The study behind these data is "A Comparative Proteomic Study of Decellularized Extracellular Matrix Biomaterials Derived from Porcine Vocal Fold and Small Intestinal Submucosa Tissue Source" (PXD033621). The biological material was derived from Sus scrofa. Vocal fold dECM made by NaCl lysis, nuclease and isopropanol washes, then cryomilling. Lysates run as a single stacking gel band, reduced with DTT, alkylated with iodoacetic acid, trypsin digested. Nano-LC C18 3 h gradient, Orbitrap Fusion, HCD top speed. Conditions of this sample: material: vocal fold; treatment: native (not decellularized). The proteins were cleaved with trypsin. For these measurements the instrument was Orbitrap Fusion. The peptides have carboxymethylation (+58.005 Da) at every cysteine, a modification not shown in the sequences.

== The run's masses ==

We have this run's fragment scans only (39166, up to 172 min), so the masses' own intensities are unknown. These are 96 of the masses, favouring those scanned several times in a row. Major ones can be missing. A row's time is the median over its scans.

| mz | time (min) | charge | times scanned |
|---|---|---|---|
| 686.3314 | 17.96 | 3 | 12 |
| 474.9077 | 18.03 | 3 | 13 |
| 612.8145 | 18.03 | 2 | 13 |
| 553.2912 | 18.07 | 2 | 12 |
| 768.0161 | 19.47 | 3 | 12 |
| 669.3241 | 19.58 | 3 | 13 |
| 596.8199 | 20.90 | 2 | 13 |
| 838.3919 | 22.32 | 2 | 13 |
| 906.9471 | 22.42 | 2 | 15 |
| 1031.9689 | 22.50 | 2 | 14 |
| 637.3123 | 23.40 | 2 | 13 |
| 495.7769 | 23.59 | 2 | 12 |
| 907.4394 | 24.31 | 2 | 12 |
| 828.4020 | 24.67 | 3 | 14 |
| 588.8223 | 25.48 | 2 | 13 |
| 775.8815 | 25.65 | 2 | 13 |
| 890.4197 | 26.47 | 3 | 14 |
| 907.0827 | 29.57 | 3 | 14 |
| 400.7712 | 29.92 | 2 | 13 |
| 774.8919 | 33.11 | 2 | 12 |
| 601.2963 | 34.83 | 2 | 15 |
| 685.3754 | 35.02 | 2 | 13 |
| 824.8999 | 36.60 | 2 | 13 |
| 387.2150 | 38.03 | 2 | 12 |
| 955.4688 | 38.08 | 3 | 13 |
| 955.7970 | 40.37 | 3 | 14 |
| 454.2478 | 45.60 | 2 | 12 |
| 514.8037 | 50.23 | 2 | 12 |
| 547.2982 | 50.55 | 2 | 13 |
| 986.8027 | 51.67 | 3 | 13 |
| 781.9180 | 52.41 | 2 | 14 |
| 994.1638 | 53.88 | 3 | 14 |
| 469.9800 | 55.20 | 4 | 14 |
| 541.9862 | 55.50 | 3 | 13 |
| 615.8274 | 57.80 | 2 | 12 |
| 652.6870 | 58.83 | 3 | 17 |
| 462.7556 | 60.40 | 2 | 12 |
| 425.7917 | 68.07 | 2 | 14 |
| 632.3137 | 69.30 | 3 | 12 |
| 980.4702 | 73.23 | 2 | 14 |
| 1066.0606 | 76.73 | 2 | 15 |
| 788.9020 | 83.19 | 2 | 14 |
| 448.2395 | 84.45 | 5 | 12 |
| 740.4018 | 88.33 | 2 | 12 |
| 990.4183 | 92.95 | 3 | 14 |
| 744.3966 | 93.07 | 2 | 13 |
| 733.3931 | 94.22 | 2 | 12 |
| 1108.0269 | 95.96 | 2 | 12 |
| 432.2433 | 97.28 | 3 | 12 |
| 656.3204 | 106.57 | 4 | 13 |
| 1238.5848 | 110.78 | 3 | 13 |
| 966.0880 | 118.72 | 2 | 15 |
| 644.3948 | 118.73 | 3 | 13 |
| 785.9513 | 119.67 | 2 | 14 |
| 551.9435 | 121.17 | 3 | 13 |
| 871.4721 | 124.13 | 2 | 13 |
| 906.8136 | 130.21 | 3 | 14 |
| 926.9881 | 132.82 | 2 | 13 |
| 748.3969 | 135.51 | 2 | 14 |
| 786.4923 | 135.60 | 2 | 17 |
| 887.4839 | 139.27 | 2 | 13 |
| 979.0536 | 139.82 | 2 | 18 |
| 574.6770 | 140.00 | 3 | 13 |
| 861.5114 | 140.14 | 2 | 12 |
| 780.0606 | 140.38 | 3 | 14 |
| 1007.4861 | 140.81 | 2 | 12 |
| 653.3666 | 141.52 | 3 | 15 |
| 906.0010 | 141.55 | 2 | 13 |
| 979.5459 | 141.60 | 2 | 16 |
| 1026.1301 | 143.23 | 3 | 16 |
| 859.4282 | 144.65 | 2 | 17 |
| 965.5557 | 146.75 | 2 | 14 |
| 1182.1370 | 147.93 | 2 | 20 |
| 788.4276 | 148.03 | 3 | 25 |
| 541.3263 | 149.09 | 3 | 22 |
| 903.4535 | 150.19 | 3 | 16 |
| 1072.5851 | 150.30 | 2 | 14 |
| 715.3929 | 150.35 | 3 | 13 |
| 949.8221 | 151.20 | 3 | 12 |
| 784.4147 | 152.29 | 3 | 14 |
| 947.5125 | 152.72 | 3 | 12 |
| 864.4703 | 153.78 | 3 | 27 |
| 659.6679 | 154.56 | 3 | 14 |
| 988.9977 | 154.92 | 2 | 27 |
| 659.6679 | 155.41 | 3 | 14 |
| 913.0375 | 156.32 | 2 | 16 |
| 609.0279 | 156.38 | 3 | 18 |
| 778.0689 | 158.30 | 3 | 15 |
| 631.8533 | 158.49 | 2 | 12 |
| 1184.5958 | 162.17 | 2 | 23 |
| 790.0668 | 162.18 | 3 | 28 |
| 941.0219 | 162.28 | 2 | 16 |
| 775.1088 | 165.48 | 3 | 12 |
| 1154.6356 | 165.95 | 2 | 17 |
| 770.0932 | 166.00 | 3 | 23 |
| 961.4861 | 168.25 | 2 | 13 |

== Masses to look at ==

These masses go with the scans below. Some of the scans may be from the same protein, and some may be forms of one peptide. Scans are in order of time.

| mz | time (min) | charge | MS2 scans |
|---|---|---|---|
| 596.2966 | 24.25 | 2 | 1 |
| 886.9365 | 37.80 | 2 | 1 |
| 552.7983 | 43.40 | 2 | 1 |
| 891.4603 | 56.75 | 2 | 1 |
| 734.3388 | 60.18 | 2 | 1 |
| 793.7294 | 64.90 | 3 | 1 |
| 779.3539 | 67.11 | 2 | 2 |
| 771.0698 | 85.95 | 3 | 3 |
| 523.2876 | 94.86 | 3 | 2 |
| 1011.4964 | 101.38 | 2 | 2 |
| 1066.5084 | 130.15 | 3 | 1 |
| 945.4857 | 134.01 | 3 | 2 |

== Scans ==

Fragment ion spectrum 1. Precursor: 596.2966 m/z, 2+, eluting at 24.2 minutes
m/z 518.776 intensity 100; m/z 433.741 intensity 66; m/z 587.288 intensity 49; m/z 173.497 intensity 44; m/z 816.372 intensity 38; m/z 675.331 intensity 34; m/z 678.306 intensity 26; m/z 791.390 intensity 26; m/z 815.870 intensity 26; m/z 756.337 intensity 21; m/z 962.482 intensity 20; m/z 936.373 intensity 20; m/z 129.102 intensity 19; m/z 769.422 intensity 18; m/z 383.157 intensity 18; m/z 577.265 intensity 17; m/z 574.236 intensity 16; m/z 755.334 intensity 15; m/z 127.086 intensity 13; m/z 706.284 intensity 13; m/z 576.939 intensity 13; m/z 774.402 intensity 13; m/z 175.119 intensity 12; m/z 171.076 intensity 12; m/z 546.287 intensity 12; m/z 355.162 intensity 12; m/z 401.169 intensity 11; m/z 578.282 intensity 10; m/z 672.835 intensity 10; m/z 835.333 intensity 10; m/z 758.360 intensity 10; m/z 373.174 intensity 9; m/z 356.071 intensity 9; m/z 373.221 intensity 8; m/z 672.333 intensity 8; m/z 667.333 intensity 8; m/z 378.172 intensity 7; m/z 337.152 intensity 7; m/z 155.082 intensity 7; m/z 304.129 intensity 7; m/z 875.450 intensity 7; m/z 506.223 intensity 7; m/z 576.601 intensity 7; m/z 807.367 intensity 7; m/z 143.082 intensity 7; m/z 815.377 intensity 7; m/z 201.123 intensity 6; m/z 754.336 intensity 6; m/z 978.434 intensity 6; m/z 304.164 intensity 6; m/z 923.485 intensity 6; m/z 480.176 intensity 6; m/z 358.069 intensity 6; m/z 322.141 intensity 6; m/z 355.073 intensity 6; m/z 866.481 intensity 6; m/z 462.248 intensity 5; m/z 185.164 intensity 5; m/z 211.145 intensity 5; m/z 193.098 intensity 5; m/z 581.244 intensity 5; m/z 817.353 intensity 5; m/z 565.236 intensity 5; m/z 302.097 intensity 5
Fragment matches:
  175.12 y1
  304.16 y2
  546.29 y4
  675.33 y5
  774.40 y6
  875.45 y7
  962.48 y8
  401.17 b4-NH3
  587.29 p-H2O²⁺
First choice: QTSTVELEER (almost certain, 99%)
Likely co-fragmented peptide: VGVTEGCDPTR/2 at m/z 596.27, with y3 373.22, y6 706.28, y7 835.33, y8 936.37

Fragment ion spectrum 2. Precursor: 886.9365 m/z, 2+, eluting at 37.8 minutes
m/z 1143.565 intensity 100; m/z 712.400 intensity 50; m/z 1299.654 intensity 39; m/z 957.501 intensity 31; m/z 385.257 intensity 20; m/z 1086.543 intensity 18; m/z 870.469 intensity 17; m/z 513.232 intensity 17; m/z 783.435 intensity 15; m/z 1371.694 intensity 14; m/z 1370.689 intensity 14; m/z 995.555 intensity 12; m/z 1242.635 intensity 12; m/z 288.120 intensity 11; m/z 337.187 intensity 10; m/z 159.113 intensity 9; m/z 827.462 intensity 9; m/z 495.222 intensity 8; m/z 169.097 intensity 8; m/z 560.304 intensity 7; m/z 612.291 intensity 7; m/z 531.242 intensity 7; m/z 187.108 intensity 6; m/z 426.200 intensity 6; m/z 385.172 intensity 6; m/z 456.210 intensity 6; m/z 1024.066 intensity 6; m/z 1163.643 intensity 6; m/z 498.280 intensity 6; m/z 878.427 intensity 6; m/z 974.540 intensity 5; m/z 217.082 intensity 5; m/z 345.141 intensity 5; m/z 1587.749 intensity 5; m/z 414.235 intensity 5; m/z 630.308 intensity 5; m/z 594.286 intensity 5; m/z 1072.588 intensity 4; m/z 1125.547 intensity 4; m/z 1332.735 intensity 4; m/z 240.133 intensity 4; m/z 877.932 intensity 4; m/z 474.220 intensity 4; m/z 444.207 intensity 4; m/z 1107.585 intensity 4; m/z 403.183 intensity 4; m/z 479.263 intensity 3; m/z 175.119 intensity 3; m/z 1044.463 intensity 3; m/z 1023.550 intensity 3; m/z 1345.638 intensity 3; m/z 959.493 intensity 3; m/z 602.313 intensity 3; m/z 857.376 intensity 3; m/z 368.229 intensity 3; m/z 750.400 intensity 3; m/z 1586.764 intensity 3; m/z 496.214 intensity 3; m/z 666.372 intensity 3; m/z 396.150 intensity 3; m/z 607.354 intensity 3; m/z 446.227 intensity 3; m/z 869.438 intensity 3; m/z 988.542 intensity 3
Fragment matches:
  175.12 y1
  385.26 y3
  712.40 y6
  783.44 y7
  870.47 y8
  957.50 y9
  1086.54 y10
  1143.57 y11
  1242.64 y12
  1299.65 y13
  1370.69 y14
  1586.76 y16
  187.11 b2
  403.18 b4
  474.22 b5
  531.24 b6
  630.31 b7
  368.23 y3-NH3
  1125.55 y11-H2O
  169.10 b2-H2O
  385.17 b4-H2O
  456.21 b5-H2O
  513.23 b6-H2O
  159.11 a2
  446.23 a5
  602.31 a7
  877.93 p-H2O²⁺
  878.43 p-NH3²⁺
  217.08 SE internal
  288.12 SEA internal
  345.14 SEAG internal
  1371.69 y14+i
First choice: SVSEAGVGESSAPTEPIR (almost certain, 99%)

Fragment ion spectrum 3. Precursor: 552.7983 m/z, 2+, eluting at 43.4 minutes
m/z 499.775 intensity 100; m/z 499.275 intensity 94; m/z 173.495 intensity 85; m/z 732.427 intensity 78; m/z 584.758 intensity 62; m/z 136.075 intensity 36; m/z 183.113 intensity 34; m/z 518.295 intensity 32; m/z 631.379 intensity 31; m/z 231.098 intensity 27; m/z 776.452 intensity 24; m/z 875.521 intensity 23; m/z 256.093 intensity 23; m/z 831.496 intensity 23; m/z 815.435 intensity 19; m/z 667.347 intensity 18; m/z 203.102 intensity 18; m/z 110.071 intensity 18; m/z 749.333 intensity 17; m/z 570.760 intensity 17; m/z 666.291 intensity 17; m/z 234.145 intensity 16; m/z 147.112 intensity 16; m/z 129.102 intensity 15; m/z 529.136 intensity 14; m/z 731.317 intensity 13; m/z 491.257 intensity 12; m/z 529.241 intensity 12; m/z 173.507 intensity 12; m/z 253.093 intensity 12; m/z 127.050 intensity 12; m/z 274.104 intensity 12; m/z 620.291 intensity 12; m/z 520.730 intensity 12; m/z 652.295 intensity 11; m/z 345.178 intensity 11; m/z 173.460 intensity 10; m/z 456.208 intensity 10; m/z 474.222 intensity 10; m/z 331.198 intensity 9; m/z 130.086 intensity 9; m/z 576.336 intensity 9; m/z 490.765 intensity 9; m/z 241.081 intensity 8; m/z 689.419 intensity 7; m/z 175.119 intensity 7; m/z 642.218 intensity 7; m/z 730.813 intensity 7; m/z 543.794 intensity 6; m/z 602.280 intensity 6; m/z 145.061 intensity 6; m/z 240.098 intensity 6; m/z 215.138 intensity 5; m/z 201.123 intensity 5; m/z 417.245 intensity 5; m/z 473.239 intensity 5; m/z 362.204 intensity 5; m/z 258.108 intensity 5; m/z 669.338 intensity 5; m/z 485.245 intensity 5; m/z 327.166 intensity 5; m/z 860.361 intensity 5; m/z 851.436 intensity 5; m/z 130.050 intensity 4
Fragment matches:
  175.12 y1
  417.25 y3
  518.30 y4
  631.38 y5
  732.43 y6
  831.50 y7
  145.06 b2
  274.10 b3
  474.22 b5
  127.05 b2-H2O
  256.09 b3-H2O
  456.21 b5-H2O
  543.79 p-H2O²⁺
First choice: GSEVTITIER (almost certain, 99%)
Likely co-fragmented peptide: HDCDLLREQYEEEQESK/4 at m/z 552.99, with y1 147.11, y2 234.15, b2 253.09, b4 529.14, y5 620.29, b5 642.22, y6 749.33

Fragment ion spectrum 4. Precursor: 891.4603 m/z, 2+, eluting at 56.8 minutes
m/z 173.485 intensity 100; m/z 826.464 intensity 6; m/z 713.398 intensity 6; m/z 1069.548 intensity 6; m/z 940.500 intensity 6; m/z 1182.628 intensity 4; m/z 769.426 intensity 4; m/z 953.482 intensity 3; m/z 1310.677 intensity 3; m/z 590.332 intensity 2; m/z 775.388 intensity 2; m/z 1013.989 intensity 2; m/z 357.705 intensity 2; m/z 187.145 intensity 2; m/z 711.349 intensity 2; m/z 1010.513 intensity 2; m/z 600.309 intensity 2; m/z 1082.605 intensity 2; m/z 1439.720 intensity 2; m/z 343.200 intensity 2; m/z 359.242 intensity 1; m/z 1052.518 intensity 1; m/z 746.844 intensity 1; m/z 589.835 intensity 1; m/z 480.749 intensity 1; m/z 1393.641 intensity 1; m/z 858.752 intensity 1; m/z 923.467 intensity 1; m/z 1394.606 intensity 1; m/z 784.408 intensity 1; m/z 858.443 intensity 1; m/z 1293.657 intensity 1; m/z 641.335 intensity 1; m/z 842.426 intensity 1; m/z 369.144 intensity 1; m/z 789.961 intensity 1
Fragment matches:
  359.24 y3
  769.43 y7
  826.46 y8
  940.50 y9
  1069.55 y10
  1182.63 y11
  1310.68 y12
  1439.72 y13
  784.41 y14²⁺
  343.20 b3
  600.31 b5
  713.40 b6
  842.43 b7
  923.47 y9-NH3
  1052.52 y10-NH3
  1293.66 y12-NH3
  711.35 y13-H2O²⁺
  775.39 y14-H2O²⁺
  187.15 a2
First choice: TLQEQLENGPNAQLAR (almost certain, 99%)

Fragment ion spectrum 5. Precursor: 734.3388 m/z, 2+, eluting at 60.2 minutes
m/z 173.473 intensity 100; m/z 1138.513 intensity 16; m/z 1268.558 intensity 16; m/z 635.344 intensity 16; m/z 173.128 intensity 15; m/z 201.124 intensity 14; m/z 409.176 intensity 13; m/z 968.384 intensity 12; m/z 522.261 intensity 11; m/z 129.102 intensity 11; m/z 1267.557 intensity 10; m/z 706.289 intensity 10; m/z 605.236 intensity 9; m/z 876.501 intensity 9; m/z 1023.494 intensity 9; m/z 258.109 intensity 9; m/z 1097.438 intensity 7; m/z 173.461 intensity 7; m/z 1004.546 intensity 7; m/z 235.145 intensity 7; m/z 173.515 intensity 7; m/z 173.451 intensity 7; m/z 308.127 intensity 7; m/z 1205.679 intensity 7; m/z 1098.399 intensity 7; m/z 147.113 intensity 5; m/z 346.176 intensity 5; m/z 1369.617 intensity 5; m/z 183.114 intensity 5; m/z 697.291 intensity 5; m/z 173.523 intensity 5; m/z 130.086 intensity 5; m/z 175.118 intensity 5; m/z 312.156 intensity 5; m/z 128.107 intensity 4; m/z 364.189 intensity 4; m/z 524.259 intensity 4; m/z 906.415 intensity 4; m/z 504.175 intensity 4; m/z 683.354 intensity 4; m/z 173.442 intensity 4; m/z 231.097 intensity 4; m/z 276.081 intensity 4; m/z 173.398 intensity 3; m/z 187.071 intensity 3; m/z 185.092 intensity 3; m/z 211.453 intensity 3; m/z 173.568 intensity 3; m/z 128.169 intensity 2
Fragment matches:
  147.11 y1
  308.13 y2
  409.18 y3
  522.26 y4
  635.34 y5
  1023.49 y8
  1138.51 y9
  1267.56 y10
  201.12 b2
  129.10 y1-H2O
  130.09 y1-NH3
  183.11 b2-H2O
  312.16 b3-H2O
  173.13 a2
  504.18 DCQV internal
First choice: VTEDCQVLLTCK (almost certain, 99%)

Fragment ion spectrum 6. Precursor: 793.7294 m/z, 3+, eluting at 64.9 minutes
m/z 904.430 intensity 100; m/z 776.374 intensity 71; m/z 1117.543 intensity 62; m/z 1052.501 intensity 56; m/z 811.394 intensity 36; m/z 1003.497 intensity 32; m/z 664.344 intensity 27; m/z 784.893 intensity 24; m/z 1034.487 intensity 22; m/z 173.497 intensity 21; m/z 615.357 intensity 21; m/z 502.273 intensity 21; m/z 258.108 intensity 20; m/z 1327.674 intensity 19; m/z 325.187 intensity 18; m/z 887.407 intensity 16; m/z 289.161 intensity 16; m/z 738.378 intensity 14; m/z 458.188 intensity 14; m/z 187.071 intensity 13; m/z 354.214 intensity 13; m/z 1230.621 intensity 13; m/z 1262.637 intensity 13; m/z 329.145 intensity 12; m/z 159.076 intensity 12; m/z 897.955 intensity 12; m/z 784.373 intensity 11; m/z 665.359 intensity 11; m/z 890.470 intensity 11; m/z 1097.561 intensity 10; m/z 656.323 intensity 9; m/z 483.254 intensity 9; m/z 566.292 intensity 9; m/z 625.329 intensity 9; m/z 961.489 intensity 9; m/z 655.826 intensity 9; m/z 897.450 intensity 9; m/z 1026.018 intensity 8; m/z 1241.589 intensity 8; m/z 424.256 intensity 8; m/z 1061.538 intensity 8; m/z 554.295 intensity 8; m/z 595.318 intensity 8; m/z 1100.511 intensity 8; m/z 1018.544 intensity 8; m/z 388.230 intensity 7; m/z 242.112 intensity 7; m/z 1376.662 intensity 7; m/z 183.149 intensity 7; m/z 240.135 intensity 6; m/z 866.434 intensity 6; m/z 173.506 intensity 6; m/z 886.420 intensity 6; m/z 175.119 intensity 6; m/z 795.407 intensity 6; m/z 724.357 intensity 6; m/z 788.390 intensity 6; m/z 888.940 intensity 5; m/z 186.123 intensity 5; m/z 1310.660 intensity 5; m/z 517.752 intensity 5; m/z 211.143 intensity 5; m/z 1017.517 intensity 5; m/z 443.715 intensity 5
Fragment matches:
  175.12 y1
  289.16 y2
  388.23 y3
  502.27 y4
  615.36 y5
  776.37 y6
  904.43 y7
  1003.50 y8
  1117.54 y9
  1230.62 y10
  1327.67 y11
  664.34 y11²⁺
  784.89 y14²⁺
  897.45 y17²⁺
  961.49 y18²⁺
  1026.02 y19²⁺
  1061.54 y20²⁺
  187.07 b2
  258.11 b3
  329.15 b4
  458.19 b5
  811.39 b9
  1052.50 b12
  1262.64 b14
  738.38 b16²⁺
  887.41 y7-NH3
  1100.51 y9-NH3
  1310.66 y11-NH3
  655.83 y11-NH3²⁺
  888.94 y17-NH3²⁺
  1034.49 b12-H2O
  517.75 b12-H2O²⁺
  159.08 a2
  183.15 PL-CO internal
  211.14 PL internal
  242.11 PGS internal
  325.19 PLN internal
  354.21 KPGA internal
  424.26 PLNV internal
  566.29 PGSPLN internal
  656.32 y11-NH3²⁺+i
  897.96 y17²⁺+i
First choice: DAAAEKPGAPGSPLNVQCLNVNR (almost certain, 99%)

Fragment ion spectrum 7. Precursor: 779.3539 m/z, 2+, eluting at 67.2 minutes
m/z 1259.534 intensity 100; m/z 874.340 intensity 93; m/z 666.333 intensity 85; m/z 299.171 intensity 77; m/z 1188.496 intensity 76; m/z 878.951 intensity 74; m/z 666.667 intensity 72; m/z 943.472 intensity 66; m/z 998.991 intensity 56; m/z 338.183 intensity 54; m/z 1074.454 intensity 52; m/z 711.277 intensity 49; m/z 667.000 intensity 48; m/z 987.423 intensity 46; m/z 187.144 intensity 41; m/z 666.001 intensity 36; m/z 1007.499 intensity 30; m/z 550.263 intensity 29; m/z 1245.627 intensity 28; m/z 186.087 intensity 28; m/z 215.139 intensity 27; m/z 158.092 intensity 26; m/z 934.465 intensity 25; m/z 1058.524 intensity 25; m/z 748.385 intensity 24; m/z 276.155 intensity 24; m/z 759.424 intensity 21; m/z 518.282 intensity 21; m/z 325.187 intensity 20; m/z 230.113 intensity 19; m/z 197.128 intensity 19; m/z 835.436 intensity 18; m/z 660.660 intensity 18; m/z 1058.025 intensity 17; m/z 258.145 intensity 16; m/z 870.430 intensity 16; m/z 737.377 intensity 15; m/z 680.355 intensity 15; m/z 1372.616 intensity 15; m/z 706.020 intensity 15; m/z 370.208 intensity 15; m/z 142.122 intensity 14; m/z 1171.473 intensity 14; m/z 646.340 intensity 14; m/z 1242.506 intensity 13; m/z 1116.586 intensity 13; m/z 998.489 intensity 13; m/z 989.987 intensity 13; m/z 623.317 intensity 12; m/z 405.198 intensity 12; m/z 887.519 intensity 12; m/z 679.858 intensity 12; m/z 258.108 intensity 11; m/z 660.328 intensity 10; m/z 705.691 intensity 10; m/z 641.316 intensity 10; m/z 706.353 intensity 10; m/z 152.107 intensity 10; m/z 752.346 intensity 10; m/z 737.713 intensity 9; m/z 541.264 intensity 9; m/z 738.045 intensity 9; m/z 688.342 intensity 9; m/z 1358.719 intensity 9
Fragment matches:
  338.18 y2
  550.26 y4
  711.28 y5
  874.34 y6
  987.42 y7
  1074.45 y8
  1188.50 y9
  1259.53 y10
  1372.62 y11
  186.09 b2
  299.17 b3
  370.21 b4
  1171.47 y9-NH3
  1242.51 y10-NH3
  158.09 a2
First choice: NALANSLYCPDYR (almost certain, 99%)

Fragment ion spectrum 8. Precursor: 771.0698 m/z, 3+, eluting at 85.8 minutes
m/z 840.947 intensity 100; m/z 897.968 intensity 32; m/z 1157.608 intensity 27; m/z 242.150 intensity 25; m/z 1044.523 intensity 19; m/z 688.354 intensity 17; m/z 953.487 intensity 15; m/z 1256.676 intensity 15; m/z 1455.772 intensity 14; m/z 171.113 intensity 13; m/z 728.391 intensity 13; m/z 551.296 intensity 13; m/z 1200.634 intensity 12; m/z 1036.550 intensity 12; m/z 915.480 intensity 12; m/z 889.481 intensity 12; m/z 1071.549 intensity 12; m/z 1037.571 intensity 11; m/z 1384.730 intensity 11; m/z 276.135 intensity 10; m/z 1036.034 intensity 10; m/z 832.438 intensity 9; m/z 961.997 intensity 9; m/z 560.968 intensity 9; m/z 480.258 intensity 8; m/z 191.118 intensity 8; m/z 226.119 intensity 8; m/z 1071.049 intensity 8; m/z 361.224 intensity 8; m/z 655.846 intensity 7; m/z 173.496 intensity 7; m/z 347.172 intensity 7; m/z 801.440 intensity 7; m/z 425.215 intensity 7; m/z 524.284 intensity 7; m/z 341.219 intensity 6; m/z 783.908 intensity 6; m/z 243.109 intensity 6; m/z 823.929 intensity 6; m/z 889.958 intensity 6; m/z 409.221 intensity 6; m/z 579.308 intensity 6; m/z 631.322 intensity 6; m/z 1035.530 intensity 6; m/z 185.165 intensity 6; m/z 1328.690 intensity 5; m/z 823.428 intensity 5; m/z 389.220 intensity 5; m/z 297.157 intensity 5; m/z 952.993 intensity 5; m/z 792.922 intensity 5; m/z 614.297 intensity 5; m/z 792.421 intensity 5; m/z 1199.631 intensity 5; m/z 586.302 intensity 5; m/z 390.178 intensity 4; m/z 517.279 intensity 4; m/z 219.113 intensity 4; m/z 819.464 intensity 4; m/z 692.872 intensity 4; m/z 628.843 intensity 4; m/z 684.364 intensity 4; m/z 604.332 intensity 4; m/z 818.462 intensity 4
Fragment matches:
  409.22 y3
  480.26 y4
  551.30 y5
  688.35 y6
  801.44 y7
  915.48 y8
  1044.52 y9
  1157.61 y10
  579.31 y10²⁺
  1256.68 y11
  628.84 y11²⁺
  1384.73 y12
  692.87 y12²⁺
  1455.77 y13
  728.39 y13²⁺
  792.42 y14²⁺
  840.95 y15²⁺
  897.97 y16²⁺
  962.00 y17²⁺
  1035.53 y18²⁺
  1071.05 y19²⁺
  171.11 b2
  242.15 b3
  389.22 b4
  517.28 b5
  631.32 b6
  684.36 y12-NH3²⁺
  783.91 y14-NH3²⁺
  832.44 y15-NH3²⁺
  952.99 y17-H2O²⁺
  953.49 y17-NH3²⁺
  614.30 b6-NH3
  361.22 a4
  191.12 AF-CO internal
  219.11 AF internal
  226.12 PQ internal
  243.11 QN internal
  276.14 FQ internal
  297.16 PQA internal
  347.17 AFQ internal
  390.18 FQN internal
  425.22 PQAQ internal
  524.28 PQAQV internal
  792.92 y14²⁺+i
  1036.03 y18²⁺+i
  1071.55 y19²⁺+i
First choice: AVAFQNPQAQVLENLHAAAYR (almost certain, 99%)
Likely co-fragmented peptide: VIQYFATIAVTGEK/2 at m/z 770.42, with b3 341.22, y6 604.33, y8 818.46, y11 1199.63

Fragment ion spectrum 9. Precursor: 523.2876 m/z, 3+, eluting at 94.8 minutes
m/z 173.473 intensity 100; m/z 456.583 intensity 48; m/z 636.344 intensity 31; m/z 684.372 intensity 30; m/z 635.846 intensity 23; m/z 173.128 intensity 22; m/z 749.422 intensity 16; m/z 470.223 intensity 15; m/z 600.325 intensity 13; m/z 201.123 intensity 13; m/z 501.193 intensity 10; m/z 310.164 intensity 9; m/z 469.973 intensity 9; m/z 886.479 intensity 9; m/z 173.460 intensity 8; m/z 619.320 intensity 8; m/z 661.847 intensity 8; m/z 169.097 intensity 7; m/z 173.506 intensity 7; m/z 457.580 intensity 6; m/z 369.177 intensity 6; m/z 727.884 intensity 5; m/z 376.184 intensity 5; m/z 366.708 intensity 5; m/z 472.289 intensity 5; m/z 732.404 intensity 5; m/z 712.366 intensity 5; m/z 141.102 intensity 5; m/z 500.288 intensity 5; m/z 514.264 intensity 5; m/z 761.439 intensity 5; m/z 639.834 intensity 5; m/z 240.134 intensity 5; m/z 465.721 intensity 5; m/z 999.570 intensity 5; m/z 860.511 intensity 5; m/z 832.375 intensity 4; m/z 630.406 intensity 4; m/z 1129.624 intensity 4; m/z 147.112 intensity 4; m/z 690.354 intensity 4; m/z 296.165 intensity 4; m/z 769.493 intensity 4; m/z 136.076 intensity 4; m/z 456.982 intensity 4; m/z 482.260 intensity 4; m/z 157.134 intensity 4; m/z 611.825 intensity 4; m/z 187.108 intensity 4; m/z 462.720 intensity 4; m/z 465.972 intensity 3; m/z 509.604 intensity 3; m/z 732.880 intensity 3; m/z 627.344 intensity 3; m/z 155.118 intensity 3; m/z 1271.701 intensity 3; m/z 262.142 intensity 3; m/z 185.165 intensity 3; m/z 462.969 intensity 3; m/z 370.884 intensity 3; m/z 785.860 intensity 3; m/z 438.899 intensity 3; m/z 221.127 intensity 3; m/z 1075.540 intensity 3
Fragment matches:
  147.11 y1
  262.14 y2
  376.18 y3
  636.34 y5
  749.42 y6
  886.48 y7
  999.57 y8
  500.29 y8²⁺
  600.33 y10²⁺
  635.85 y11²⁺
  684.37 y12²⁺
  456.58 y12³⁺
  727.88 y13²⁺
  201.12 b2
  619.32 y5-NH3
  310.16 y5-NH3²⁺
  732.40 y6-NH3
  173.13 a2
  240.13 PAA internal
  369.18 PAAE internal
  482.26 PAAEL internal
First choice: LSPAAELHLIFNDK (almost certain, 99%)

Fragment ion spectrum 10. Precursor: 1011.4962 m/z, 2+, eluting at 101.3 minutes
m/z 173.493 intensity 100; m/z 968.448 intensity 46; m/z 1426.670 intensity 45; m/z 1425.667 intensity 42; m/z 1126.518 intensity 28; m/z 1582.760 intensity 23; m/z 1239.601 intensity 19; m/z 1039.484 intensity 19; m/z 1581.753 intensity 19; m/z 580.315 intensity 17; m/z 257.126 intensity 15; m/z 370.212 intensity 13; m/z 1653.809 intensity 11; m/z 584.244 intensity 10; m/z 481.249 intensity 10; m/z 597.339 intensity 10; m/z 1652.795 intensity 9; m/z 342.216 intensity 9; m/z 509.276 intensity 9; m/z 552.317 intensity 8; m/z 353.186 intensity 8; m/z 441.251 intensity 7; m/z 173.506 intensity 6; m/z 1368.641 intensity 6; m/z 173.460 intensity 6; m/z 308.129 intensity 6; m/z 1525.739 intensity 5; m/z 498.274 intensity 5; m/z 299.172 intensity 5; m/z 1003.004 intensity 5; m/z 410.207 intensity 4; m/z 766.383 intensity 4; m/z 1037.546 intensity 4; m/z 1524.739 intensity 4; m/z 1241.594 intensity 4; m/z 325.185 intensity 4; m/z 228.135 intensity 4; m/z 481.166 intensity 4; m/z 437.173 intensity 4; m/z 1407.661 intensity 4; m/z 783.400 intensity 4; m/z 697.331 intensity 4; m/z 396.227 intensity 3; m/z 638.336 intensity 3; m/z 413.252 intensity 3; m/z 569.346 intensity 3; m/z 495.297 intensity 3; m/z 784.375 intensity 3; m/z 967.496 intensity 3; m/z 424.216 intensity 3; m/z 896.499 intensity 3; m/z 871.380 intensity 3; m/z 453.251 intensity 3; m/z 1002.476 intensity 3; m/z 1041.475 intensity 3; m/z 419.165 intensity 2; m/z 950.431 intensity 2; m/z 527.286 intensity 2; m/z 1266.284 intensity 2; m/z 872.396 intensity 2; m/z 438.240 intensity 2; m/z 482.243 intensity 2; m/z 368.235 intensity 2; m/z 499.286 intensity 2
Fragment matches:
  308.13 y2
  437.17 y3
  584.24 y4
  697.33 y5
  968.45 y8
  1039.48 y9
  1126.52 y10
  1239.60 y11
  1368.64 y12
  1425.67 y13
  1524.74 y14
  1581.75 y15
  1652.80 y16
  257.13 b3
  370.21 b4
  441.25 b5
  498.27 b6
  597.34 b7
  783.40 b9
  896.50 b10
  419.17 y3-H2O
  950.43 y8-H2O
  1407.66 y13-H2O
  353.19 b4-NH3
  424.22 b5-NH3
  481.25 b6-NH3
  580.32 b7-NH3
  766.38 b9-NH3
  1037.55 b12-NH3
  342.22 a4
  413.25 a5
  569.35 a7
  228.14 NL internal
  299.17 ANL internal
  1426.67 y13+i
  1525.74 y14+i
  1582.76 y15+i
  1653.81 y16+i
First choice: AANLAGVGELSAPSSLFECK (almost certain, 99%)

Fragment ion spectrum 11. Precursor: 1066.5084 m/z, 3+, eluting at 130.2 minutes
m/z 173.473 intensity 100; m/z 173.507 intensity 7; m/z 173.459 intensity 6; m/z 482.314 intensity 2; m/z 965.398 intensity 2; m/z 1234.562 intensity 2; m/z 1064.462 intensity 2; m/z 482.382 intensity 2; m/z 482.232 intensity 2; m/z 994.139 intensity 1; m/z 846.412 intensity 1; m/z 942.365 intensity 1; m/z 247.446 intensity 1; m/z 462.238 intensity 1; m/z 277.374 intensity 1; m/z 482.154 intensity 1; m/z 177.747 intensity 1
Fragment matches:
  462.24 y4
  965.40 y9
  1064.46 y10
  1234.56 y12
  846.41 y17²⁺
First choice: WLSAASTFPVYDPASGAELGLVADCGVSEAR (about even, 60%)

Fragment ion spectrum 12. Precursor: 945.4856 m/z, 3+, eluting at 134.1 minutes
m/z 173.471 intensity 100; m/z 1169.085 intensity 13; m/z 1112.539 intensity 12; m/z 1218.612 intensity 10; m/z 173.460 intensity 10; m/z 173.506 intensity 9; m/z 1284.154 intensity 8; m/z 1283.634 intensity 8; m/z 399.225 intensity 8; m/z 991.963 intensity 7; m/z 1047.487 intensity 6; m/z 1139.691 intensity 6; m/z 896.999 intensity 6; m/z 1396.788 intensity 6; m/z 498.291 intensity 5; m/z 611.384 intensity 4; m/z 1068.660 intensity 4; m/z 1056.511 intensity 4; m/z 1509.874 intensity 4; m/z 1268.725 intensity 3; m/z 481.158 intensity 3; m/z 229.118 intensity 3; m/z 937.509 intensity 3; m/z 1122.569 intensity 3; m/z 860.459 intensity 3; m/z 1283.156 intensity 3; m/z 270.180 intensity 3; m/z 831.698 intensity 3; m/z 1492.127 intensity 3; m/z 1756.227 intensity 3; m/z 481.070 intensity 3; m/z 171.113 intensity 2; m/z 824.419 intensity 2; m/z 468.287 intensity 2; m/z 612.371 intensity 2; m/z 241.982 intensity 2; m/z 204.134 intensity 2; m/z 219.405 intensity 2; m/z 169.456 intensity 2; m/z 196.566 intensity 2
Fragment matches:
  204.13 y2
  860.46 y8
  991.96 y18²⁺
  1112.54 y20²⁺
  1169.09 y21²⁺
  1218.61 y22²⁺
  1283.16 y23²⁺
  171.11 b2
  270.18 b3
  399.23 b4
  498.29 b5
  611.38 b6
  1047.49 y19-NH3²⁺
First choice: GLVEVIIQNLTEDDKGSYTAQLQDGK (highly likely, 90%)

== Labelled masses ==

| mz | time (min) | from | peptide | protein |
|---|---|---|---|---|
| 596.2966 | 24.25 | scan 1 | QTSTVELEER | MYOM3 |
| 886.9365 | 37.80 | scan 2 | SVSEAGVGESSAPTEPIR | MYOM3 |
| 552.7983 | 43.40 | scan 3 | GSEVTITIER | MYOM3 |
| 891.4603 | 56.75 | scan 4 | TLQEQLENGPNAQLAR | Ribosome-binding protein 1 (A0A8D0NW26) |
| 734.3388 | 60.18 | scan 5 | VTEDCQVLLTCK | MYOM3 |
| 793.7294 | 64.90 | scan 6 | DAAAEKPGAPGSPLNVQCLNVNR | MYOM3 |
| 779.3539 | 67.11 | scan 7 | NALANSLYCPDYR | Cytochrome b-c1 complex subunit 2, mitochondrial (A0A480ZC83) |
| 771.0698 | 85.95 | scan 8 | AVAFQNPQAQVLENLHAAAYR | Cytochrome b-c1 complex subunit 2, mitochondrial (A0A480ZC83) |
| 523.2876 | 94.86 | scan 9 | LSPAAELHLIFNDK | MYOM3 |
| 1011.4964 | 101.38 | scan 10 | AANLAGVGELSAPSSLFECK | MYOM3 |
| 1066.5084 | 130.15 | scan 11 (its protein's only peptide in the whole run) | WLSAASTFPVYDPASGAELGLVADCGVSEAR (uncertain) | Succinate-semialdehyde dehydrogenase (A0A8D1H8T6), if the peptide is right (rests on one peptide) |
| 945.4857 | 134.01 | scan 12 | GLVEVIIQNLTEDDKGSYTAQLQDGK | MYOM3 |

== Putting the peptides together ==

- Scans 1, 2, 3, 5, 6, 9, 10 and 12: 8 peptides of Myomesin-3 (MYOM3, A0A4X1VWS4). These scans cover residues 88-97, 365-387, 677-694, 778-797, 1033-1046, 1063-1088, 1132-1143 and 1389-1398 of its 1464 residues.
- Scans 7 and 8: 2 peptides of Cytochrome b-c1 complex subunit 2, mitochondrial (A0A480ZC83). These scans cover residues 166-199 of its 456 residues.